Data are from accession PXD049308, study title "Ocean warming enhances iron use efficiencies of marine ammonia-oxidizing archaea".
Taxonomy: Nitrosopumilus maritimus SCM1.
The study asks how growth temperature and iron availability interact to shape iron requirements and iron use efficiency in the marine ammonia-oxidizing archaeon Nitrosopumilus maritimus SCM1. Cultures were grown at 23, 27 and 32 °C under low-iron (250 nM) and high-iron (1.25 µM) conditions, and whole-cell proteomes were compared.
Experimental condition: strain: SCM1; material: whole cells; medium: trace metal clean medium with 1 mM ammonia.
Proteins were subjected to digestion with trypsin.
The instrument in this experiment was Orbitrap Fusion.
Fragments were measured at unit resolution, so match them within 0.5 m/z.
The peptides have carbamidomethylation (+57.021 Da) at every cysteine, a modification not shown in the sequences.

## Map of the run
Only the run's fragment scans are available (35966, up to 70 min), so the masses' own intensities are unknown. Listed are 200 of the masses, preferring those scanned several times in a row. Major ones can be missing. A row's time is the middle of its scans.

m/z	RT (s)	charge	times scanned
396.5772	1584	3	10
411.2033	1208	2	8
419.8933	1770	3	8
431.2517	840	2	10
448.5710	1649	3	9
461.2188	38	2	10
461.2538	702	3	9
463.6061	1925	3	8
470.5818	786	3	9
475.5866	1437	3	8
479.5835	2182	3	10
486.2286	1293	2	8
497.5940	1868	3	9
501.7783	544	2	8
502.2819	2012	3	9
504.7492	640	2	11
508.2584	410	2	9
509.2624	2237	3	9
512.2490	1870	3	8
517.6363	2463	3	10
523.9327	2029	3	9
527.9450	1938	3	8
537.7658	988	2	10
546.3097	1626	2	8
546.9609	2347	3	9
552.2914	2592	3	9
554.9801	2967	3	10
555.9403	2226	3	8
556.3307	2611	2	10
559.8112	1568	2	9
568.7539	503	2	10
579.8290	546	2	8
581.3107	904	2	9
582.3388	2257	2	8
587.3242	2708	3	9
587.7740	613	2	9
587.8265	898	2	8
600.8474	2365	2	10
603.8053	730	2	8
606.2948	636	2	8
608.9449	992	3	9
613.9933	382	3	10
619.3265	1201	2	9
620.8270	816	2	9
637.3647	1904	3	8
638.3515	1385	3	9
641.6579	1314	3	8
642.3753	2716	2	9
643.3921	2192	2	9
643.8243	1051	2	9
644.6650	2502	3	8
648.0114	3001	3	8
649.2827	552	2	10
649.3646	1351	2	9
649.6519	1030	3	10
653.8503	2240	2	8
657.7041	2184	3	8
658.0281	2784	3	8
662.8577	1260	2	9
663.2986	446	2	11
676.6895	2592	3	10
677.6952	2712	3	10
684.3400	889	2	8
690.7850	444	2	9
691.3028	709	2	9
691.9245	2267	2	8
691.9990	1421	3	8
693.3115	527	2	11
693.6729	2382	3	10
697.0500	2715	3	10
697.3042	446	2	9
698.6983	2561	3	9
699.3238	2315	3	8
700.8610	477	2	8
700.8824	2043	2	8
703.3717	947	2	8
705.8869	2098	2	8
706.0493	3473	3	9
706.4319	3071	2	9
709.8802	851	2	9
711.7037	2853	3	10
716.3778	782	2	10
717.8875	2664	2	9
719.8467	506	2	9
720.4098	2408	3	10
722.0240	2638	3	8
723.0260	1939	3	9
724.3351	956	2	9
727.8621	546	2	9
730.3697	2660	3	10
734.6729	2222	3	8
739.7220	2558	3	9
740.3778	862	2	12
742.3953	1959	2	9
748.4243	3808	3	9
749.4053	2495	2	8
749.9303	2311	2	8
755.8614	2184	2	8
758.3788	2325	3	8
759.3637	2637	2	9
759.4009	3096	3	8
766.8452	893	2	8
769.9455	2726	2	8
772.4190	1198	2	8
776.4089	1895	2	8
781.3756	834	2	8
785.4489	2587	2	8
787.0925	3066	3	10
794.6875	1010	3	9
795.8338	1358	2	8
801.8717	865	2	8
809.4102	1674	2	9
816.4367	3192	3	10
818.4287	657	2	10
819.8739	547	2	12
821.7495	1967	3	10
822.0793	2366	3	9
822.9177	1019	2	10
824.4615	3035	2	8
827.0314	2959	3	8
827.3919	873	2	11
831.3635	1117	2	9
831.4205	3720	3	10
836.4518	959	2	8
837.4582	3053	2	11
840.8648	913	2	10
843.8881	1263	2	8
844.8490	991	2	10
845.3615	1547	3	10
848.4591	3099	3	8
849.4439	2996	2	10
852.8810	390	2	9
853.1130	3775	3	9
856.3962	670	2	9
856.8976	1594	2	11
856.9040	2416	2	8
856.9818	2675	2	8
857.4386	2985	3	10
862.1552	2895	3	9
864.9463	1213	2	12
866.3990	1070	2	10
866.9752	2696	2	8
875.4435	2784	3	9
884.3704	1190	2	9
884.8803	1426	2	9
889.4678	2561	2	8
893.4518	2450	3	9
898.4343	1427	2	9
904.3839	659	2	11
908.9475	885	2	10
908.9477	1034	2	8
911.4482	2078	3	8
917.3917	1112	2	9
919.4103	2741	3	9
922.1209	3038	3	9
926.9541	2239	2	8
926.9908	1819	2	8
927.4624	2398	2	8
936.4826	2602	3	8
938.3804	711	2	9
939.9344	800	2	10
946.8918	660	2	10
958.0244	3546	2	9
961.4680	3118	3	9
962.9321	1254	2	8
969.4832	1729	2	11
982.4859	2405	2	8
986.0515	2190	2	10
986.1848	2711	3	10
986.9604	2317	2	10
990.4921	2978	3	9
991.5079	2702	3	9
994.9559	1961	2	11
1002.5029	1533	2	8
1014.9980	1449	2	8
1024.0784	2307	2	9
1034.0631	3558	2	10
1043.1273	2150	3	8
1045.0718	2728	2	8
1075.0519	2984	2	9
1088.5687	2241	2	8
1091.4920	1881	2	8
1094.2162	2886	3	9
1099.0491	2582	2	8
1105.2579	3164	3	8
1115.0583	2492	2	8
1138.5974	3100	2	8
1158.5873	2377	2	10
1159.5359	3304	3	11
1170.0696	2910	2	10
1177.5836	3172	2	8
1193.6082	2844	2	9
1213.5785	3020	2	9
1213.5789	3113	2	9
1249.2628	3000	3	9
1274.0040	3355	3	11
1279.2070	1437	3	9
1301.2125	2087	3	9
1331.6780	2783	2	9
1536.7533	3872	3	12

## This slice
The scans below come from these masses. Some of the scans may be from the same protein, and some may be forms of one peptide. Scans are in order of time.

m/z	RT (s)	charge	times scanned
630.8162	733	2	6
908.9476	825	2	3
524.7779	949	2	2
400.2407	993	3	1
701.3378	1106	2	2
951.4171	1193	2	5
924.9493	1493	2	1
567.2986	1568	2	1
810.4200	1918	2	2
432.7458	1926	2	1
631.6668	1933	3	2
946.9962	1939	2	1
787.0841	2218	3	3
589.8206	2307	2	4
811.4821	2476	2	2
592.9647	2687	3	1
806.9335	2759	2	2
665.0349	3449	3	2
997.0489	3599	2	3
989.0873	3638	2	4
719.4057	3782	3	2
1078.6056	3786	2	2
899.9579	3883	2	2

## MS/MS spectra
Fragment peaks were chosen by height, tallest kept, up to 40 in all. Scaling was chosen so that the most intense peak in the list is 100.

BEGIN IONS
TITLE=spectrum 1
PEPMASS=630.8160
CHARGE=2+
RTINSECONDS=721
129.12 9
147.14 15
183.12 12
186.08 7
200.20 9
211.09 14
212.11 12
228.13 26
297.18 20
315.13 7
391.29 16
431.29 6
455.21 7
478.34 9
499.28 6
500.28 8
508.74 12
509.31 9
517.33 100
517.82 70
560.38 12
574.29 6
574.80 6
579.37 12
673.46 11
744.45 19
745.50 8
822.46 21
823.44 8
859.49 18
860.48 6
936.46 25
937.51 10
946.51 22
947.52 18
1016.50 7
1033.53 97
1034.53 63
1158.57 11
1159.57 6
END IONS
Match: INPNNETSPFK (high)
Protein: Uncharacterized protein (Nmar_0627, A9A394)
Assignments: 129.12 = y1-H2O, 147.14 = y1, 200.20 = a2, 211.09 = b2-NH3, 228.13 = b2, 297.18 = a3, 391.29 = y3, 478.34 = y4, 517.33 = y9++, 574.29 = y10++, 579.37 = y5, 822.46 = y7, 823.44 = y7 isotope, 936.46 = y8, 937.51 = y8 isotope, 1016.50 = y9-NH3, 1033.53 = y9, 1034.53 = y9 isotope

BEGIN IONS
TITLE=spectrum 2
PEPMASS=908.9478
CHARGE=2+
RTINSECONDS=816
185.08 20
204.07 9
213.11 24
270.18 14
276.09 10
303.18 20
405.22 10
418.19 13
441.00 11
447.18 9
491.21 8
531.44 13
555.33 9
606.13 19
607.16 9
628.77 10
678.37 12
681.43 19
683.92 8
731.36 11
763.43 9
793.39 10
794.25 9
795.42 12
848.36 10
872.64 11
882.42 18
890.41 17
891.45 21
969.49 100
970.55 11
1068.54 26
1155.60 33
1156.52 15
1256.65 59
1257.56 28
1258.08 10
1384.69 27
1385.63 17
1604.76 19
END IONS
Match: LVGYQTSVSSGGYQTNR (high)
Protein: Uncharacterized protein (Nmar_0627, A9A394)
Assignments: 185.08 = a2, 213.11 = b2, 270.18 = b3, 405.22 = a4, 628.77 = y12++, 681.43 = y5, 683.92 = y13-H2O++, 731.36 = b7-H2O, 795.42 = y7, 848.36 = b8, 882.42 = y8, 969.49 = y9, 970.55 = y9 isotope, 1068.54 = y10, 1155.60 = y11, 1156.52 = y11 isotope, 1256.65 = y12, 1257.56 = y12 isotope, 1384.69 = y13, 1385.63 = y13 isotope, 1604.76 = y15

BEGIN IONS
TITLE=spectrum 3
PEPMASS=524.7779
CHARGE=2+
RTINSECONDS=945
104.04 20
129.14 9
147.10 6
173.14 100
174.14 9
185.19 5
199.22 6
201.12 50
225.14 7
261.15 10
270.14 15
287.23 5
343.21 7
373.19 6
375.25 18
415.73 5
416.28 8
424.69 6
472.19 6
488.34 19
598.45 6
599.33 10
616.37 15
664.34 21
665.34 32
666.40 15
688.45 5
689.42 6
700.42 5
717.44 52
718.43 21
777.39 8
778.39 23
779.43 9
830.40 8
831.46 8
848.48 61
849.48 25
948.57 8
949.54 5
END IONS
Match: SLMTQLNNK (high)
Protein: Uncharacterized protein (Nmar_0627, A9A394)
Assignments: 104.04 = imm M, 129.14 = y1-H2O, 147.10 = y1, 173.14 = a2, 201.12 = b2, 261.15 = y2, 375.25 = y3, 415.73 = y7-H2O++, 424.69 = y7++, 488.34 = y4, 598.45 = y5-H2O, 599.33 = y5-NH3, 616.37 = y5, 700.42 = y6-NH3, 717.44 = y6, 718.43 = y6 isotope, 830.40 = y7-H2O, 848.48 = y7, 849.48 = y7 isotope

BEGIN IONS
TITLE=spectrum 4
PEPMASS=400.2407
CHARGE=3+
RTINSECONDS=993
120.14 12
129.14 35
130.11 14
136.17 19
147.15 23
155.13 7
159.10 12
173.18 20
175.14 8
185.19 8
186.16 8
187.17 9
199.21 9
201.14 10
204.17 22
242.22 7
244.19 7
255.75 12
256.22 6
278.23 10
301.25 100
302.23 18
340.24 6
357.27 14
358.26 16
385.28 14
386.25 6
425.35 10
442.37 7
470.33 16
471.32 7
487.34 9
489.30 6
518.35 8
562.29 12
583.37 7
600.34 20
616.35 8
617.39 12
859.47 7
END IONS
Match: LKDIIESVPGK (high)
Protein: DEAD/DEAH box helicase domain protein (Nmar_0944, A9A2C9)
Assignments: 129.14 = y1-H2O, 147.15 = y1, 186.16 = y2-H2O, 187.17 = y2-NH3, 204.17 = y2, 242.22 = b2, 244.19 = y5++, 301.25 = y3, 340.24 = b3-NH3, 357.27 = b3, 442.37 = a4, 470.33 = b4, 471.32 = b4 isotope, 487.34 = y5, 489.30 = b9-H2O++, 583.37 = b5, 616.35 = y6

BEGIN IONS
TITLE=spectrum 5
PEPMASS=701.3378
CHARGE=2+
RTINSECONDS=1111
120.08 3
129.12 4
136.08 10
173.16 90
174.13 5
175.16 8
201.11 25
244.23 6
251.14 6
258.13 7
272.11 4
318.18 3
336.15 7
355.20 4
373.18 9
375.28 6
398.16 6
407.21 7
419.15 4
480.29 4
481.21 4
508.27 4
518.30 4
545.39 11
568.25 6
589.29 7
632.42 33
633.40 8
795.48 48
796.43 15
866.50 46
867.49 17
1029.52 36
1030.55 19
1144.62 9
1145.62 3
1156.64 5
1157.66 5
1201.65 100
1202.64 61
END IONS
Match: TVGDYAYSGIAER (high)
Protein: DEAD/DEAH box helicase domain protein (Nmar_0944, A9A2C9)
Assignments: 136.08 = imm Y, 173.16 = a2, 175.16 = y1, 201.11 = b2, 258.13 = b3, 355.20 = b4-H2O, 373.18 = b4, 375.28 = y3, 508.27 = a5, 518.30 = b5-H2O, 545.39 = y5, 589.29 = b6-H2O, 632.42 = y6, 633.40 = y6 isotope, 795.48 = y7, 796.43 = y7 isotope, 866.50 = y8, 867.49 = y8 isotope, 1029.52 = y9, 1030.55 = y9 isotope, 1144.62 = y10, 1145.62 = y10 isotope, 1201.65 = y11, 1202.64 = y11 isotope

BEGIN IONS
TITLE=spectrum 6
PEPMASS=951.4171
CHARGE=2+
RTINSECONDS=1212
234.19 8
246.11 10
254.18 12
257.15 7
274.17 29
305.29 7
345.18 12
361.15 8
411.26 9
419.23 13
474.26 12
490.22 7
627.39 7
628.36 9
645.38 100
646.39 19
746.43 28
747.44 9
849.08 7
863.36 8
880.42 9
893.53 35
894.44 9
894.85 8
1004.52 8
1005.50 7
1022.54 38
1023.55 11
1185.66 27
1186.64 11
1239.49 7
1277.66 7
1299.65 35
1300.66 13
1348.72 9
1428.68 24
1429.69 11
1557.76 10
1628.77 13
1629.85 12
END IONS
Match: LCAEENYEFTPENASK (high)
Protein: Phosphoglycerate kinase (pgk, A9A1Y3)
Assignments: 234.19 = y2, 246.11 = a2, 257.15 = b2-NH3, 274.17 = b2, 305.29 = y3, 345.18 = b3, 419.23 = y4, 474.26 = b4, 627.39 = y6-H2O, 628.36 = y6-NH3, 645.38 = y6, 646.39 = y6 isotope, 746.43 = y7, 747.44 = y7 isotope, 863.36 = b7-NH3, 880.42 = b7, 893.53 = y8, 894.44 = y8 isotope, 894.85 = y15++, 1004.52 = y9-H2O, 1022.54 = y9, 1023.55 = y9 isotope, 1185.66 = y10, 1186.64 = y10 isotope, 1239.49 = b10-H2O, 1299.65 = y11, 1300.66 = y11 isotope, 1428.68 = y12, 1429.69 = y12 isotope, 1557.76 = y13, 1628.77 = y14, 1629.85 = y14 isotope

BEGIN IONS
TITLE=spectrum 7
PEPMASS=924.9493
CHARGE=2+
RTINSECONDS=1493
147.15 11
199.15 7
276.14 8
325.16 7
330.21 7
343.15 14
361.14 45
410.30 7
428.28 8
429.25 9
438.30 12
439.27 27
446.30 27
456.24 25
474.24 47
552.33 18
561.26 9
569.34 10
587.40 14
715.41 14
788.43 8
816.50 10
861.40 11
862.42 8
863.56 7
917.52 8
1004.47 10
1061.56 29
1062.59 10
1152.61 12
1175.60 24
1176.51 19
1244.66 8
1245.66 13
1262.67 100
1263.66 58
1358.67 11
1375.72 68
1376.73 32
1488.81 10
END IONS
Match: GSTDIISNGSTTYLYEK (high)
Protein: ADP-dependent (S)-NAD(P)H-hydrate dehydratase (nnrD, A9A498)
Assignments: 147.15 = y1, 276.14 = y2, 343.15 = b4-H2O, 361.14 = b4, 439.27 = y3, 446.30 = a5, 456.24 = b5-H2O, 474.24 = b5, 552.33 = y4, 569.34 = b6-H2O, 587.40 = b6, 715.41 = y5, 788.43 = b8, 816.50 = y6, 917.52 = y7, 1004.47 = y8, 1061.56 = y9, 1062.59 = y9 isotope, 1175.60 = y10, 1176.51 = y10 isotope, 1244.66 = y11-H2O, 1245.66 = y11-NH3, 1262.67 = y11, 1263.66 = y11 isotope, 1358.67 = y12-NH3, 1375.72 = y12, 1376.73 = y12 isotope, 1488.81 = y13

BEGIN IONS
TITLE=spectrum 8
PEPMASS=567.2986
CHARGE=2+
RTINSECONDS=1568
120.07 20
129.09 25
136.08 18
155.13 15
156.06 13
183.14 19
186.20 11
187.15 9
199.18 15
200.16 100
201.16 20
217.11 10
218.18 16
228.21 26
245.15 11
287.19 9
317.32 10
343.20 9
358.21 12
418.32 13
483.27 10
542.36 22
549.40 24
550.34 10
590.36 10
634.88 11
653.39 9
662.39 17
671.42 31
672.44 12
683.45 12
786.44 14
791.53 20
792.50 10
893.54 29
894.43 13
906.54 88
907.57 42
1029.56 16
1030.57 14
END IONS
Match: NLDEIMTVAK (high)
Protein: Phosphoglycerate kinase (pgk, A9A1Y3)
Assignments: 129.09 = y1-H2O, 200.16 = a2, 218.18 = y2, 228.21 = b2, 317.32 = y3, 343.20 = b3, 418.32 = y4, 549.40 = y5, 550.34 = y5 isotope, 662.39 = y6, 791.53 = y7, 792.50 = y7 isotope, 906.54 = y8, 907.57 = y8 isotope

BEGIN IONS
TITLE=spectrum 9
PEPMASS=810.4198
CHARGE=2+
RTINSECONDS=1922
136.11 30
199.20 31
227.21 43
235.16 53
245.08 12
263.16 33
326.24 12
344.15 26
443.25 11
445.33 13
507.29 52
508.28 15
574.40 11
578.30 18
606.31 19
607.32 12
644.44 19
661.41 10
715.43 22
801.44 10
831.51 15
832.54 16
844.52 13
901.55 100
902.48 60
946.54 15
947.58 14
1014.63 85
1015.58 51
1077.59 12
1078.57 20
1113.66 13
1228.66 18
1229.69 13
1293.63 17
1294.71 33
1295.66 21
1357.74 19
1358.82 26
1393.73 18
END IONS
Match: YVEDVIGEAAQNAIK (high)
Protein: Phosphoglycerate kinase (pgk, A9A1Y3)
Assignments: 235.16 = a2, 245.08 = b2-H2O, 263.16 = b2, 445.33 = y4, 507.29 = b4, 508.28 = b4 isotope, 578.30 = a5, 606.31 = b5, 644.44 = y6, 715.43 = y7, 801.44 = parent-H2O++, 844.52 = y8, 901.55 = y9, 902.48 = y9 isotope, 1014.63 = y10, 1015.58 = y10 isotope, 1113.66 = y11, 1228.66 = y12, 1229.69 = y12 isotope, 1357.74 = y13

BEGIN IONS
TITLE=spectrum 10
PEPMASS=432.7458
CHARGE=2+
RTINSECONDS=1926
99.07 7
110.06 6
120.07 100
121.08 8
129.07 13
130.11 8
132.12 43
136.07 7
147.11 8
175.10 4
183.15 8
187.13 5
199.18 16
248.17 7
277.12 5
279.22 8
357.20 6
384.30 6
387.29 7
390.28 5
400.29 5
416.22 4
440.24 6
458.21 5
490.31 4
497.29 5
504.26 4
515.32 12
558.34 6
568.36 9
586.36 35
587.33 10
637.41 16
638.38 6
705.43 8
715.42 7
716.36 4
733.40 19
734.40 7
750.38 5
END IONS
Match: KTGLDAFI (high)
Protein: DEAD/DEAH box helicase domain protein (Nmar_0944, A9A2C9)
Assignments: 120.07 = imm F, 132.12 = y1, 279.22 = y2, 400.29 = b4, 497.29 = b5-H2O, 515.32 = b5, 558.34 = a6, 568.36 = b6-H2O, 586.36 = b6, 587.33 = b6 isotope, 705.43 = a7, 715.42 = b7-H2O, 733.40 = b7, 734.40 = b7 isotope

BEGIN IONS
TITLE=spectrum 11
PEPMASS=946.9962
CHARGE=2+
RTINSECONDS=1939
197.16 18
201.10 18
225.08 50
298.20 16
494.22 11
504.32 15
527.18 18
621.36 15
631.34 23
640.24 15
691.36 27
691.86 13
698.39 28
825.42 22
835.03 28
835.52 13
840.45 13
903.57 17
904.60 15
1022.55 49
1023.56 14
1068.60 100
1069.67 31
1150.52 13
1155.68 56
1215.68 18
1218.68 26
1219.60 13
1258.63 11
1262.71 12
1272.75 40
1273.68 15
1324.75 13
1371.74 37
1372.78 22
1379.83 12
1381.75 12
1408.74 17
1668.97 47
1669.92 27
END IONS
Match: SHPSIVGFPQVLPACAGR (fairly high)
Protein: Phosphoglycerate kinase (pgk, A9A1Y3)
Assignments: 197.16 = a2, 225.08 = b2, 494.22 = a5, 504.32 = b5-H2O, 621.36 = b6, 631.34 = y6, 825.42 = b8, 835.03 = y16++, 903.57 = y17++, 1022.55 = a10, 1068.60 = y10, 1069.67 = y10 isotope, 1215.68 = y11, 1262.71 = b12, 1272.75 = y12, 1273.68 = y12 isotope, 1371.74 = y13, 1372.78 = y13 isotope, 1668.97 = y16, 1669.92 = y16 isotope

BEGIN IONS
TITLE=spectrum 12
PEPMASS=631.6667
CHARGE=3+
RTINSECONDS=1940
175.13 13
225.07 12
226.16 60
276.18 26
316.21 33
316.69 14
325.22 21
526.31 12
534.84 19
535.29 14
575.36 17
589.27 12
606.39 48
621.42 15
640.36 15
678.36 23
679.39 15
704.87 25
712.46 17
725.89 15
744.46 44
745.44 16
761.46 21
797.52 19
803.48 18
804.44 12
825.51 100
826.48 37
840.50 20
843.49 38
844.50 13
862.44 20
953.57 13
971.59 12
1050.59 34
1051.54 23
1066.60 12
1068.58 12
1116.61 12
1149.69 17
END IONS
Same neutral mass as scan 11, in a different charge state and at about the same time. Shared peaks include that scan's b2, b6, b8 and y10.
Match: SHPSIVGFPQVLPACAGR (high)
Protein: Phosphoglycerate kinase (pgk, A9A1Y3)
Assignments: 175.13 = y1, 225.07 = b2, 316.21 = y6++, 534.84 = y10++, 575.36 = b11++, 621.42 = b6, 678.36 = b7, 744.46 = y7, 745.44 = y7 isotope, 797.52 = a8, 825.51 = b8, 826.48 = b8 isotope, 843.49 = y8, 844.50 = y8 isotope, 971.59 = y9, 1050.59 = b10, 1051.54 = b10 isotope, 1068.58 = y10, 1149.69 = b11

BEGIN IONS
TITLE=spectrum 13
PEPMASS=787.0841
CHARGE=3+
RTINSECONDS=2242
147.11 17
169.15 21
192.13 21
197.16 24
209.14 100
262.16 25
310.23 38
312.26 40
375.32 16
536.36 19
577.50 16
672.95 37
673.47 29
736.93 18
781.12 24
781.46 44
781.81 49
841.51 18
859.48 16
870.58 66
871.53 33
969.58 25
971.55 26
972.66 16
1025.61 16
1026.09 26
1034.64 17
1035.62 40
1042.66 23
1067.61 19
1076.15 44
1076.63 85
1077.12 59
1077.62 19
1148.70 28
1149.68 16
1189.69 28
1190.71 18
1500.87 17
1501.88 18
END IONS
Match: AHTLIGEHPDVFATPVDIAIDK (high)
Protein: Phosphoglycerate kinase (pgk, A9A1Y3)
Assignments: 147.11 = y1, 192.13 = b2-NH3, 209.14 = b2, 262.16 = y2, 310.23 = b3, 375.32 = y3, 536.36 = b5, 781.46 = parent-H2O+++, 841.51 = b8-H2O, 859.48 = b8, 870.58 = y8, 871.53 = y8 isotope, 971.55 = y9, 972.66 = y9 isotope, 1025.61 = y19++ or y10-NH3, 1042.66 = y10, 1076.15 = y20++, 1189.69 = y11, 1190.71 = y11 isotope, 1500.87 = y14, 1501.88 = y14 isotope

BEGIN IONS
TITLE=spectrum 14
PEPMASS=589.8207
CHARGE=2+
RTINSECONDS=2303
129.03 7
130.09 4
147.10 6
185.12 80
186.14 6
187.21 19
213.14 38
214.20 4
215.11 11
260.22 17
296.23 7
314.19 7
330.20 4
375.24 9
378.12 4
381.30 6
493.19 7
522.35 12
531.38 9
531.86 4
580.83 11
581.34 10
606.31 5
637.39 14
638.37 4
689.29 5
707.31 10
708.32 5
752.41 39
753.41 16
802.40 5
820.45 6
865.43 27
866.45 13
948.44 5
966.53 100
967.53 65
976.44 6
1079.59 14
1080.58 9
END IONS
Match: VLTLDDFDLK (high)
Protein: Phosphoglycerate kinase (pgk, A9A1Y3)
Assignments: 129.03 = y1-H2O, 147.10 = y1, 185.12 = a2, 213.14 = b2, 260.22 = y2, 296.23 = b3-H2O, 314.19 = b3, 375.24 = y3, 522.35 = y4, 531.38 = y9-H2O++, 580.83 = parent-H2O++, 637.39 = y5, 638.37 = y5 isotope, 752.41 = y6, 753.41 = y6 isotope, 865.43 = y7, 866.45 = y7 isotope, 948.44 = y8-H2O, 966.53 = y8, 967.53 = y8 isotope, 1079.59 = y9, 1080.58 = y9 isotope

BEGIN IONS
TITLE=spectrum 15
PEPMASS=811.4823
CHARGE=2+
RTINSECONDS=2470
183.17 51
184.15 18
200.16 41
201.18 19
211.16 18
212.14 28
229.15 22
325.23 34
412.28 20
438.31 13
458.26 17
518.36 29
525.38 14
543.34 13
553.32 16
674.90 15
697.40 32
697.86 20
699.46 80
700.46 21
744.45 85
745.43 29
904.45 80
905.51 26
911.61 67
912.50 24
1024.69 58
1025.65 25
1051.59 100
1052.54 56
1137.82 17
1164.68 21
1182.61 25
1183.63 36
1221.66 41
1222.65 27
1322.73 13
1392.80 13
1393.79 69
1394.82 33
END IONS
Match: SVSPNLIVIPLVDQK (fairly high)
Protein: ADP-dependent (S)-NAD(P)H-hydrate dehydratase (nnrD, A9A498)
Assignments: 674.90 = y12++, 699.46 = y6, 700.46 = y6 isotope, 911.61 = y8, 912.50 = y8 isotope, 1024.69 = y9, 1025.65 = y9 isotope, 1137.82 = y10

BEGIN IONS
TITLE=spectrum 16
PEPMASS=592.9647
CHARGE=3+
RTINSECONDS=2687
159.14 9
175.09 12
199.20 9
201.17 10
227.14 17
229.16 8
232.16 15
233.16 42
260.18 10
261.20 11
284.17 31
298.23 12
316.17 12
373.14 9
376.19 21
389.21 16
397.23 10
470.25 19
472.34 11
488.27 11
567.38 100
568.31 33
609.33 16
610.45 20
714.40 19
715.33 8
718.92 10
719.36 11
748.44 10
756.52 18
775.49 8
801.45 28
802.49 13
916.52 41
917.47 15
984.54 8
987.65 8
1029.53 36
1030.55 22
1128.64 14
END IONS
Match: LFDLCVLDSFPSAHR (high)
Protein: Phosphoglycerate kinase (pgk, A9A1Y3)
Assignments: 175.09 = y1, 233.16 = a2, 261.20 = b2, 284.17 = y5++, 376.19 = b3, 470.25 = y4, 567.38 = y5, 568.31 = y5 isotope, 714.40 = y6, 715.33 = y6 isotope, 748.44 = b6, 801.45 = y7, 802.49 = y7 isotope, 916.52 = y8, 917.47 = y8 isotope, 1029.53 = y9, 1030.55 = y9 isotope, 1128.64 = y10

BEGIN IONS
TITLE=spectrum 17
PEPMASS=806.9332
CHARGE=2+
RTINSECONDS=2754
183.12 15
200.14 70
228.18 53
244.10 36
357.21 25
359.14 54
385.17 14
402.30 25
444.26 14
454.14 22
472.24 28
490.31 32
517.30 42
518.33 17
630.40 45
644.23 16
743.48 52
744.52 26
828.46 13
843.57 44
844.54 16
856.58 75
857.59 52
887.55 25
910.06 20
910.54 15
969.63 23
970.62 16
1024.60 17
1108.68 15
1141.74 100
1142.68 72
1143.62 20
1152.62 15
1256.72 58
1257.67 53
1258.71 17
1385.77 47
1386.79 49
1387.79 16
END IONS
Match: NLEDGDILLLDNLR (high)
Protein: Phosphoglycerate kinase (pgk, A9A1Y3)
Assignments: 200.14 = a2, 228.18 = b2, 357.21 = b3, 385.17 = y3-NH3, 402.30 = y3, 444.26 = a4, 454.14 = b4-H2O, 472.24 = b4, 517.30 = y4, 518.33 = y4 isotope, 630.40 = y5, 644.23 = b6, 743.48 = y6, 744.52 = y6 isotope, 856.58 = y7, 857.59 = y7 isotope, 969.63 = y8, 970.62 = y8 isotope, 1141.74 = y10, 1142.68 = y10 isotope, 1256.72 = y11, 1257.67 = y11 isotope, 1385.77 = y12, 1386.79 = y12 isotope

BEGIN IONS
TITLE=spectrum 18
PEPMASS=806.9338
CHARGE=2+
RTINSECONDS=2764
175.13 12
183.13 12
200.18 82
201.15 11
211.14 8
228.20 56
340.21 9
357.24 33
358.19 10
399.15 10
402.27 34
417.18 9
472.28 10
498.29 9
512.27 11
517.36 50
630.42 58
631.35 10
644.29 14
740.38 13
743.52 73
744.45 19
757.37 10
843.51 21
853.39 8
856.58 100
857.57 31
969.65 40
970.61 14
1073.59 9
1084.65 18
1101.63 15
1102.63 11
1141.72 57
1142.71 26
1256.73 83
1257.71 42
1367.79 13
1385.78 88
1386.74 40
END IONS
The same precursor as scan 17 and at about the same time. Recurring here: that scan's y4, y5, y6, y7, y8, y10, y11 and y12.
Match: NLEDGDILLLDNLR (high)
Protein: Phosphoglycerate kinase (pgk, A9A1Y3)
Assignments: 175.13 = y1, 200.18 = a2, 211.14 = b2-NH3, 228.20 = b2, 340.21 = b3-NH3, 357.24 = b3, 358.19 = b3 isotope, 402.27 = y3, 472.28 = b4, 512.27 = b5-NH3, 517.36 = y4, 630.42 = y5, 631.35 = y5 isotope, 644.29 = b6, 740.38 = b7-NH3, 743.52 = y6, 744.45 = y6 isotope, 757.37 = b7, 853.39 = b8-NH3, 856.58 = y7, 857.57 = y7 isotope, 969.65 = y8, 970.61 = y8 isotope, 1084.65 = y9, 1141.72 = y10, 1142.71 = y10 isotope, 1256.73 = y11, 1257.71 = y11 isotope, 1367.79 = y12-H2O, 1385.78 = y12, 1386.74 = y12 isotope

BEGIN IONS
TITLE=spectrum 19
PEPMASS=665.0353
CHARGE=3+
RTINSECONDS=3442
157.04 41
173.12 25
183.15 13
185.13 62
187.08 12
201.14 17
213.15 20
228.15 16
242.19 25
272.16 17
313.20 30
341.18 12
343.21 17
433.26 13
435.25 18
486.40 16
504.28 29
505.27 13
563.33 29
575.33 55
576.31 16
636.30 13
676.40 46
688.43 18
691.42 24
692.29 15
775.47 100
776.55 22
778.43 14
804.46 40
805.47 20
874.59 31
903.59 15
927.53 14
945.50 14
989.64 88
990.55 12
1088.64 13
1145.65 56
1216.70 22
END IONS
Match: VIIEGTLSNYVITQDSLK (fairly high)
Protein: Uncharacterized protein (Nmar_0627, A9A394)
Assignments: 185.13 = a2, 213.15 = b2, 228.15 = b4++, 242.19 = y2-H2O, 691.42 = y6, 804.46 = y7, 805.47 = y7 isotope, 903.59 = y8, 927.53 = b9

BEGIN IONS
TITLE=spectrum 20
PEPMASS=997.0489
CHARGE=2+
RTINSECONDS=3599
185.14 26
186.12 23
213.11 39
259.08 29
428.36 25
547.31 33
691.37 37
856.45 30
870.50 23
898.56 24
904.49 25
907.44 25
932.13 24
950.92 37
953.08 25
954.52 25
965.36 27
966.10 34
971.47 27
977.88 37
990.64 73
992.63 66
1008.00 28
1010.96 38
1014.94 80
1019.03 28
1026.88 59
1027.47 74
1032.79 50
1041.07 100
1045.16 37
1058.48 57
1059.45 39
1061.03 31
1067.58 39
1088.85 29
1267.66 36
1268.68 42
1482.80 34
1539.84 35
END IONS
Match: VIIEGTLSNYVITQDSLK (low)
Protein: Uncharacterized protein (Nmar_0627, A9A394), if the peptide is right
Assignments: 185.14 = a2, 213.11 = b2, 691.37 = y6, 1267.66 = y11

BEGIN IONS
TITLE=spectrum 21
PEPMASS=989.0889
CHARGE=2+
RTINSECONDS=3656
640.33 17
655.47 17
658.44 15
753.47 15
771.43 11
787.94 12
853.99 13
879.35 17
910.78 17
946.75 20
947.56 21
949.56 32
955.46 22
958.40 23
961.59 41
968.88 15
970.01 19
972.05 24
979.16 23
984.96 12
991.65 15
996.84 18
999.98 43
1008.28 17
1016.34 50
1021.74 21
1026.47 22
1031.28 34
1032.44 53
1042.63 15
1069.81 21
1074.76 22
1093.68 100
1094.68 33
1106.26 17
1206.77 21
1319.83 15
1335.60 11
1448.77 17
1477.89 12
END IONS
Match: LSLDASALIPEVLPLLANK (fairly high)
Protein: ADP-dependent (S)-NAD(P)H-hydrate dehydratase (nnrD, A9A498)
Assignments: 640.33 = b7-H2O, 655.47 = y6, 658.44 = b7, 753.47 = b8-H2O, 771.43 = b8, 996.84 = y9, 1093.68 = y10, 1094.68 = y10 isotope, 1206.77 = y11, 1319.83 = y12, 1477.89 = y14

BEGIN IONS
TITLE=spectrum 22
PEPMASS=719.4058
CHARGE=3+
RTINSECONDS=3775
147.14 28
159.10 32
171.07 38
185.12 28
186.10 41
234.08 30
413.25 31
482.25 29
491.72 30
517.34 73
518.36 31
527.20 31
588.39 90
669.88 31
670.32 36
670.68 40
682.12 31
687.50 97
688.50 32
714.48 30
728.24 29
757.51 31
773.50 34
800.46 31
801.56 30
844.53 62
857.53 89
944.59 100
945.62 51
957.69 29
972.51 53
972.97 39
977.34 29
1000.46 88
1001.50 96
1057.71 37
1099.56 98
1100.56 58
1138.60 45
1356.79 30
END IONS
Match: IPAMTVGGTGDVLSGLVAGLLSK (high)
Protein: ADP-dependent (S)-NAD(P)H-hydrate dehydratase (nnrD, A9A498)
Assignments: 147.14 = y1, 234.08 = y2, 413.25 = b4, 491.72 = b11-H2O++, 517.34 = y5, 518.36 = y5 isotope, 588.39 = y6, 669.88 = b15-H2O++, 670.32 = b7, 687.50 = y7, 688.50 = y7 isotope, 800.46 = y8, 857.53 = y9, 944.59 = y10, 945.62 = y10 isotope, 1000.46 = b11, 1057.71 = y11, 1099.56 = b12, 1100.56 = b12 isotope, 1356.79 = b15

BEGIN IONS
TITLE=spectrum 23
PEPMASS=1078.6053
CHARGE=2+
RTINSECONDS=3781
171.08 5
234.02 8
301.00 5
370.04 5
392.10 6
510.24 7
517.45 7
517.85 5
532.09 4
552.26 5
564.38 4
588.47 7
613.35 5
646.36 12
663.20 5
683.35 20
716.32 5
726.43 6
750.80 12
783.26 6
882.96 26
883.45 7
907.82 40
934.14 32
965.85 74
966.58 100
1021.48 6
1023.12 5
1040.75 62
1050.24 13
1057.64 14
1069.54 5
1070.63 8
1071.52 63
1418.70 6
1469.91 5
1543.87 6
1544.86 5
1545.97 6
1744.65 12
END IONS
The same neutral mass as scan 22, in a different charge state and at about the same time. Shared peaks include scan 22's y2, y5, y6 and y11.
Match: IPAMTVGGTGDVLSGLVAGLLSK (fairly high)
Protein: ADP-dependent (S)-NAD(P)H-hydrate dehydratase (nnrD, A9A498)
Assignments: 234.02 = y2, 517.45 = y5, 588.47 = y6, 613.35 = b6, 1057.64 = y11, 1069.54 = parent-H2O++, 1071.52 = a12, 1543.87 = y17, 1544.86 = y17 isotope

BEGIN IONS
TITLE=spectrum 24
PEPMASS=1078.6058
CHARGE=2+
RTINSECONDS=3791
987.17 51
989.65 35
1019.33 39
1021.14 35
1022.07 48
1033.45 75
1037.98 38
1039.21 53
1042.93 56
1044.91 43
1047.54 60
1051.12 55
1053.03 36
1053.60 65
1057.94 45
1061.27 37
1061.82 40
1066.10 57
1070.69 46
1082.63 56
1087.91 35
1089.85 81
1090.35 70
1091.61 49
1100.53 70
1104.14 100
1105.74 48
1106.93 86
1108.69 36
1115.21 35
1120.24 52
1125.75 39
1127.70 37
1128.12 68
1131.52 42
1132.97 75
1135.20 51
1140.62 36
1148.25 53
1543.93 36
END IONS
Match: IPAMTVGGTGDVLSGLVAGLLSK (low)
Protein: ADP-dependent (S)-NAD(P)H-hydrate dehydratase (nnrD, A9A498), if the peptide is right
Assignments: 1022.07 = y22++, 1543.93 = y17

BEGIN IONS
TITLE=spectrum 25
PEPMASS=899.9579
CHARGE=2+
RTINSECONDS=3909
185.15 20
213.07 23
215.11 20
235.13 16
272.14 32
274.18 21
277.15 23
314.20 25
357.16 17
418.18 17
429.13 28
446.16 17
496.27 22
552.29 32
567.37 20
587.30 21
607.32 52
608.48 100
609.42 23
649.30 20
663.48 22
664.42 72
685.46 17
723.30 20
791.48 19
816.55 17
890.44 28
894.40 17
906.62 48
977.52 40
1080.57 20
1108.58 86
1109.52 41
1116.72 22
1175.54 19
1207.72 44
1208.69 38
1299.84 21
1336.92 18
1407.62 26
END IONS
Match: VYEAEVMADQLYIVR (high)
Protein: Uncharacterized protein (Nmar_0627, A9A394)
Assignments: 235.13 = a2, 274.18 = y2, 663.48 = y5, 791.48 = y6, 906.62 = y7, 977.52 = y8, 1108.58 = y9, 1109.52 = y9 isotope, 1207.72 = y10, 1208.69 = y10 isotope, 1336.92 = y11, 1407.62 = y12

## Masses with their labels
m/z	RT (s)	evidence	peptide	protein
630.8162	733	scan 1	INPNNETSPFK	Uncharacterized protein (A9A394)
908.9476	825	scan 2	LVGYQTSVSSGGYQTNR	Uncharacterized protein (A9A394)
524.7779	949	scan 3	SLMTQLNNK	Uncharacterized protein (A9A394)
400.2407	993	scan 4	LKDIIESVPGK	DEAD/DEAH box helicase domain protein (A9A2C9)
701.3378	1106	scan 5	TVGDYAYSGIAER	DEAD/DEAH box helicase domain protein (A9A2C9)
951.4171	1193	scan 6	LCAEENYEFTPENASK	pgk
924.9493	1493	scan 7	GSTDIISNGSTTYLYEK	nnrD
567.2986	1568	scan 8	NLDEIMTVAK	pgk
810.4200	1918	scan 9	YVEDVIGEAAQNAIK	pgk
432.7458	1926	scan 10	KTGLDAFI	DEAD/DEAH box helicase domain protein (A9A2C9)
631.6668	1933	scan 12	SHPSIVGFPQVLPACAGR	pgk
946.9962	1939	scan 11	SHPSIVGFPQVLPACAGR	pgk
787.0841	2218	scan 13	AHTLIGEHPDVFATPVDIAIDK	pgk
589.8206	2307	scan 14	VLTLDDFDLK	pgk
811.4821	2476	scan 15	SVSPNLIVIPLVDQK	nnrD
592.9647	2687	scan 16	LFDLCVLDSFPSAHR	pgk
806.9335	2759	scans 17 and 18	NLEDGDILLLDNLR	pgk
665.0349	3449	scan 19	VIIEGTLSNYVITQDSLK	Uncharacterized protein (A9A394)
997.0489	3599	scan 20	VIIEGTLSNYVITQDSLK (uncertain)	Uncharacterized protein (A9A394), if the peptide is right
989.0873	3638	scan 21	LSLDASALIPEVLPLLANK	nnrD
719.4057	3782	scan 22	IPAMTVGGTGDVLSGLVAGLLSK	nnrD
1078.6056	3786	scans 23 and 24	IPAMTVGGTGDVLSGLVAGLLSK	nnrD
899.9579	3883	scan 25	VYEAEVMADQLYIVR	Uncharacterized protein (A9A394)

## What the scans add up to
- Scans 1, 2, 3, 19 and 25: 5 peptides of Uncharacterized protein (Nmar_0627, A9A394). These scans cover residues 32-42, 83-91, 125-142, 256-270 and 357-373 of its 458 residues. Scan 20 may belong here too.
- Scans 4, 5 and 10: 3 peptides of DEAD/DEAH box helicase domain protein (Nmar_0944, A9A2C9). These scans cover residues 141-153, 338-348 and 495-502 of its 502 residues.
- Scans 6, 8, 9, 11, 12, 13, 14, 16, 17 and 18: 8 peptides of Phosphoglycerate kinase (pgk, A9A1Y3). These scans cover residues 9-18, 94-138, 148-180, 188-197 and 261-282 of its 408 residues.
- Scans 7, 15, 21, 22 and 23: 4 peptides of ADP-dependent (S)-NAD(P)H-hydrate dehydratase (nnrD, A9A498). These scans cover residues 72-86, 134-152, 197-213 and 215-237 of its 287 residues. Scan 24 may belong here too.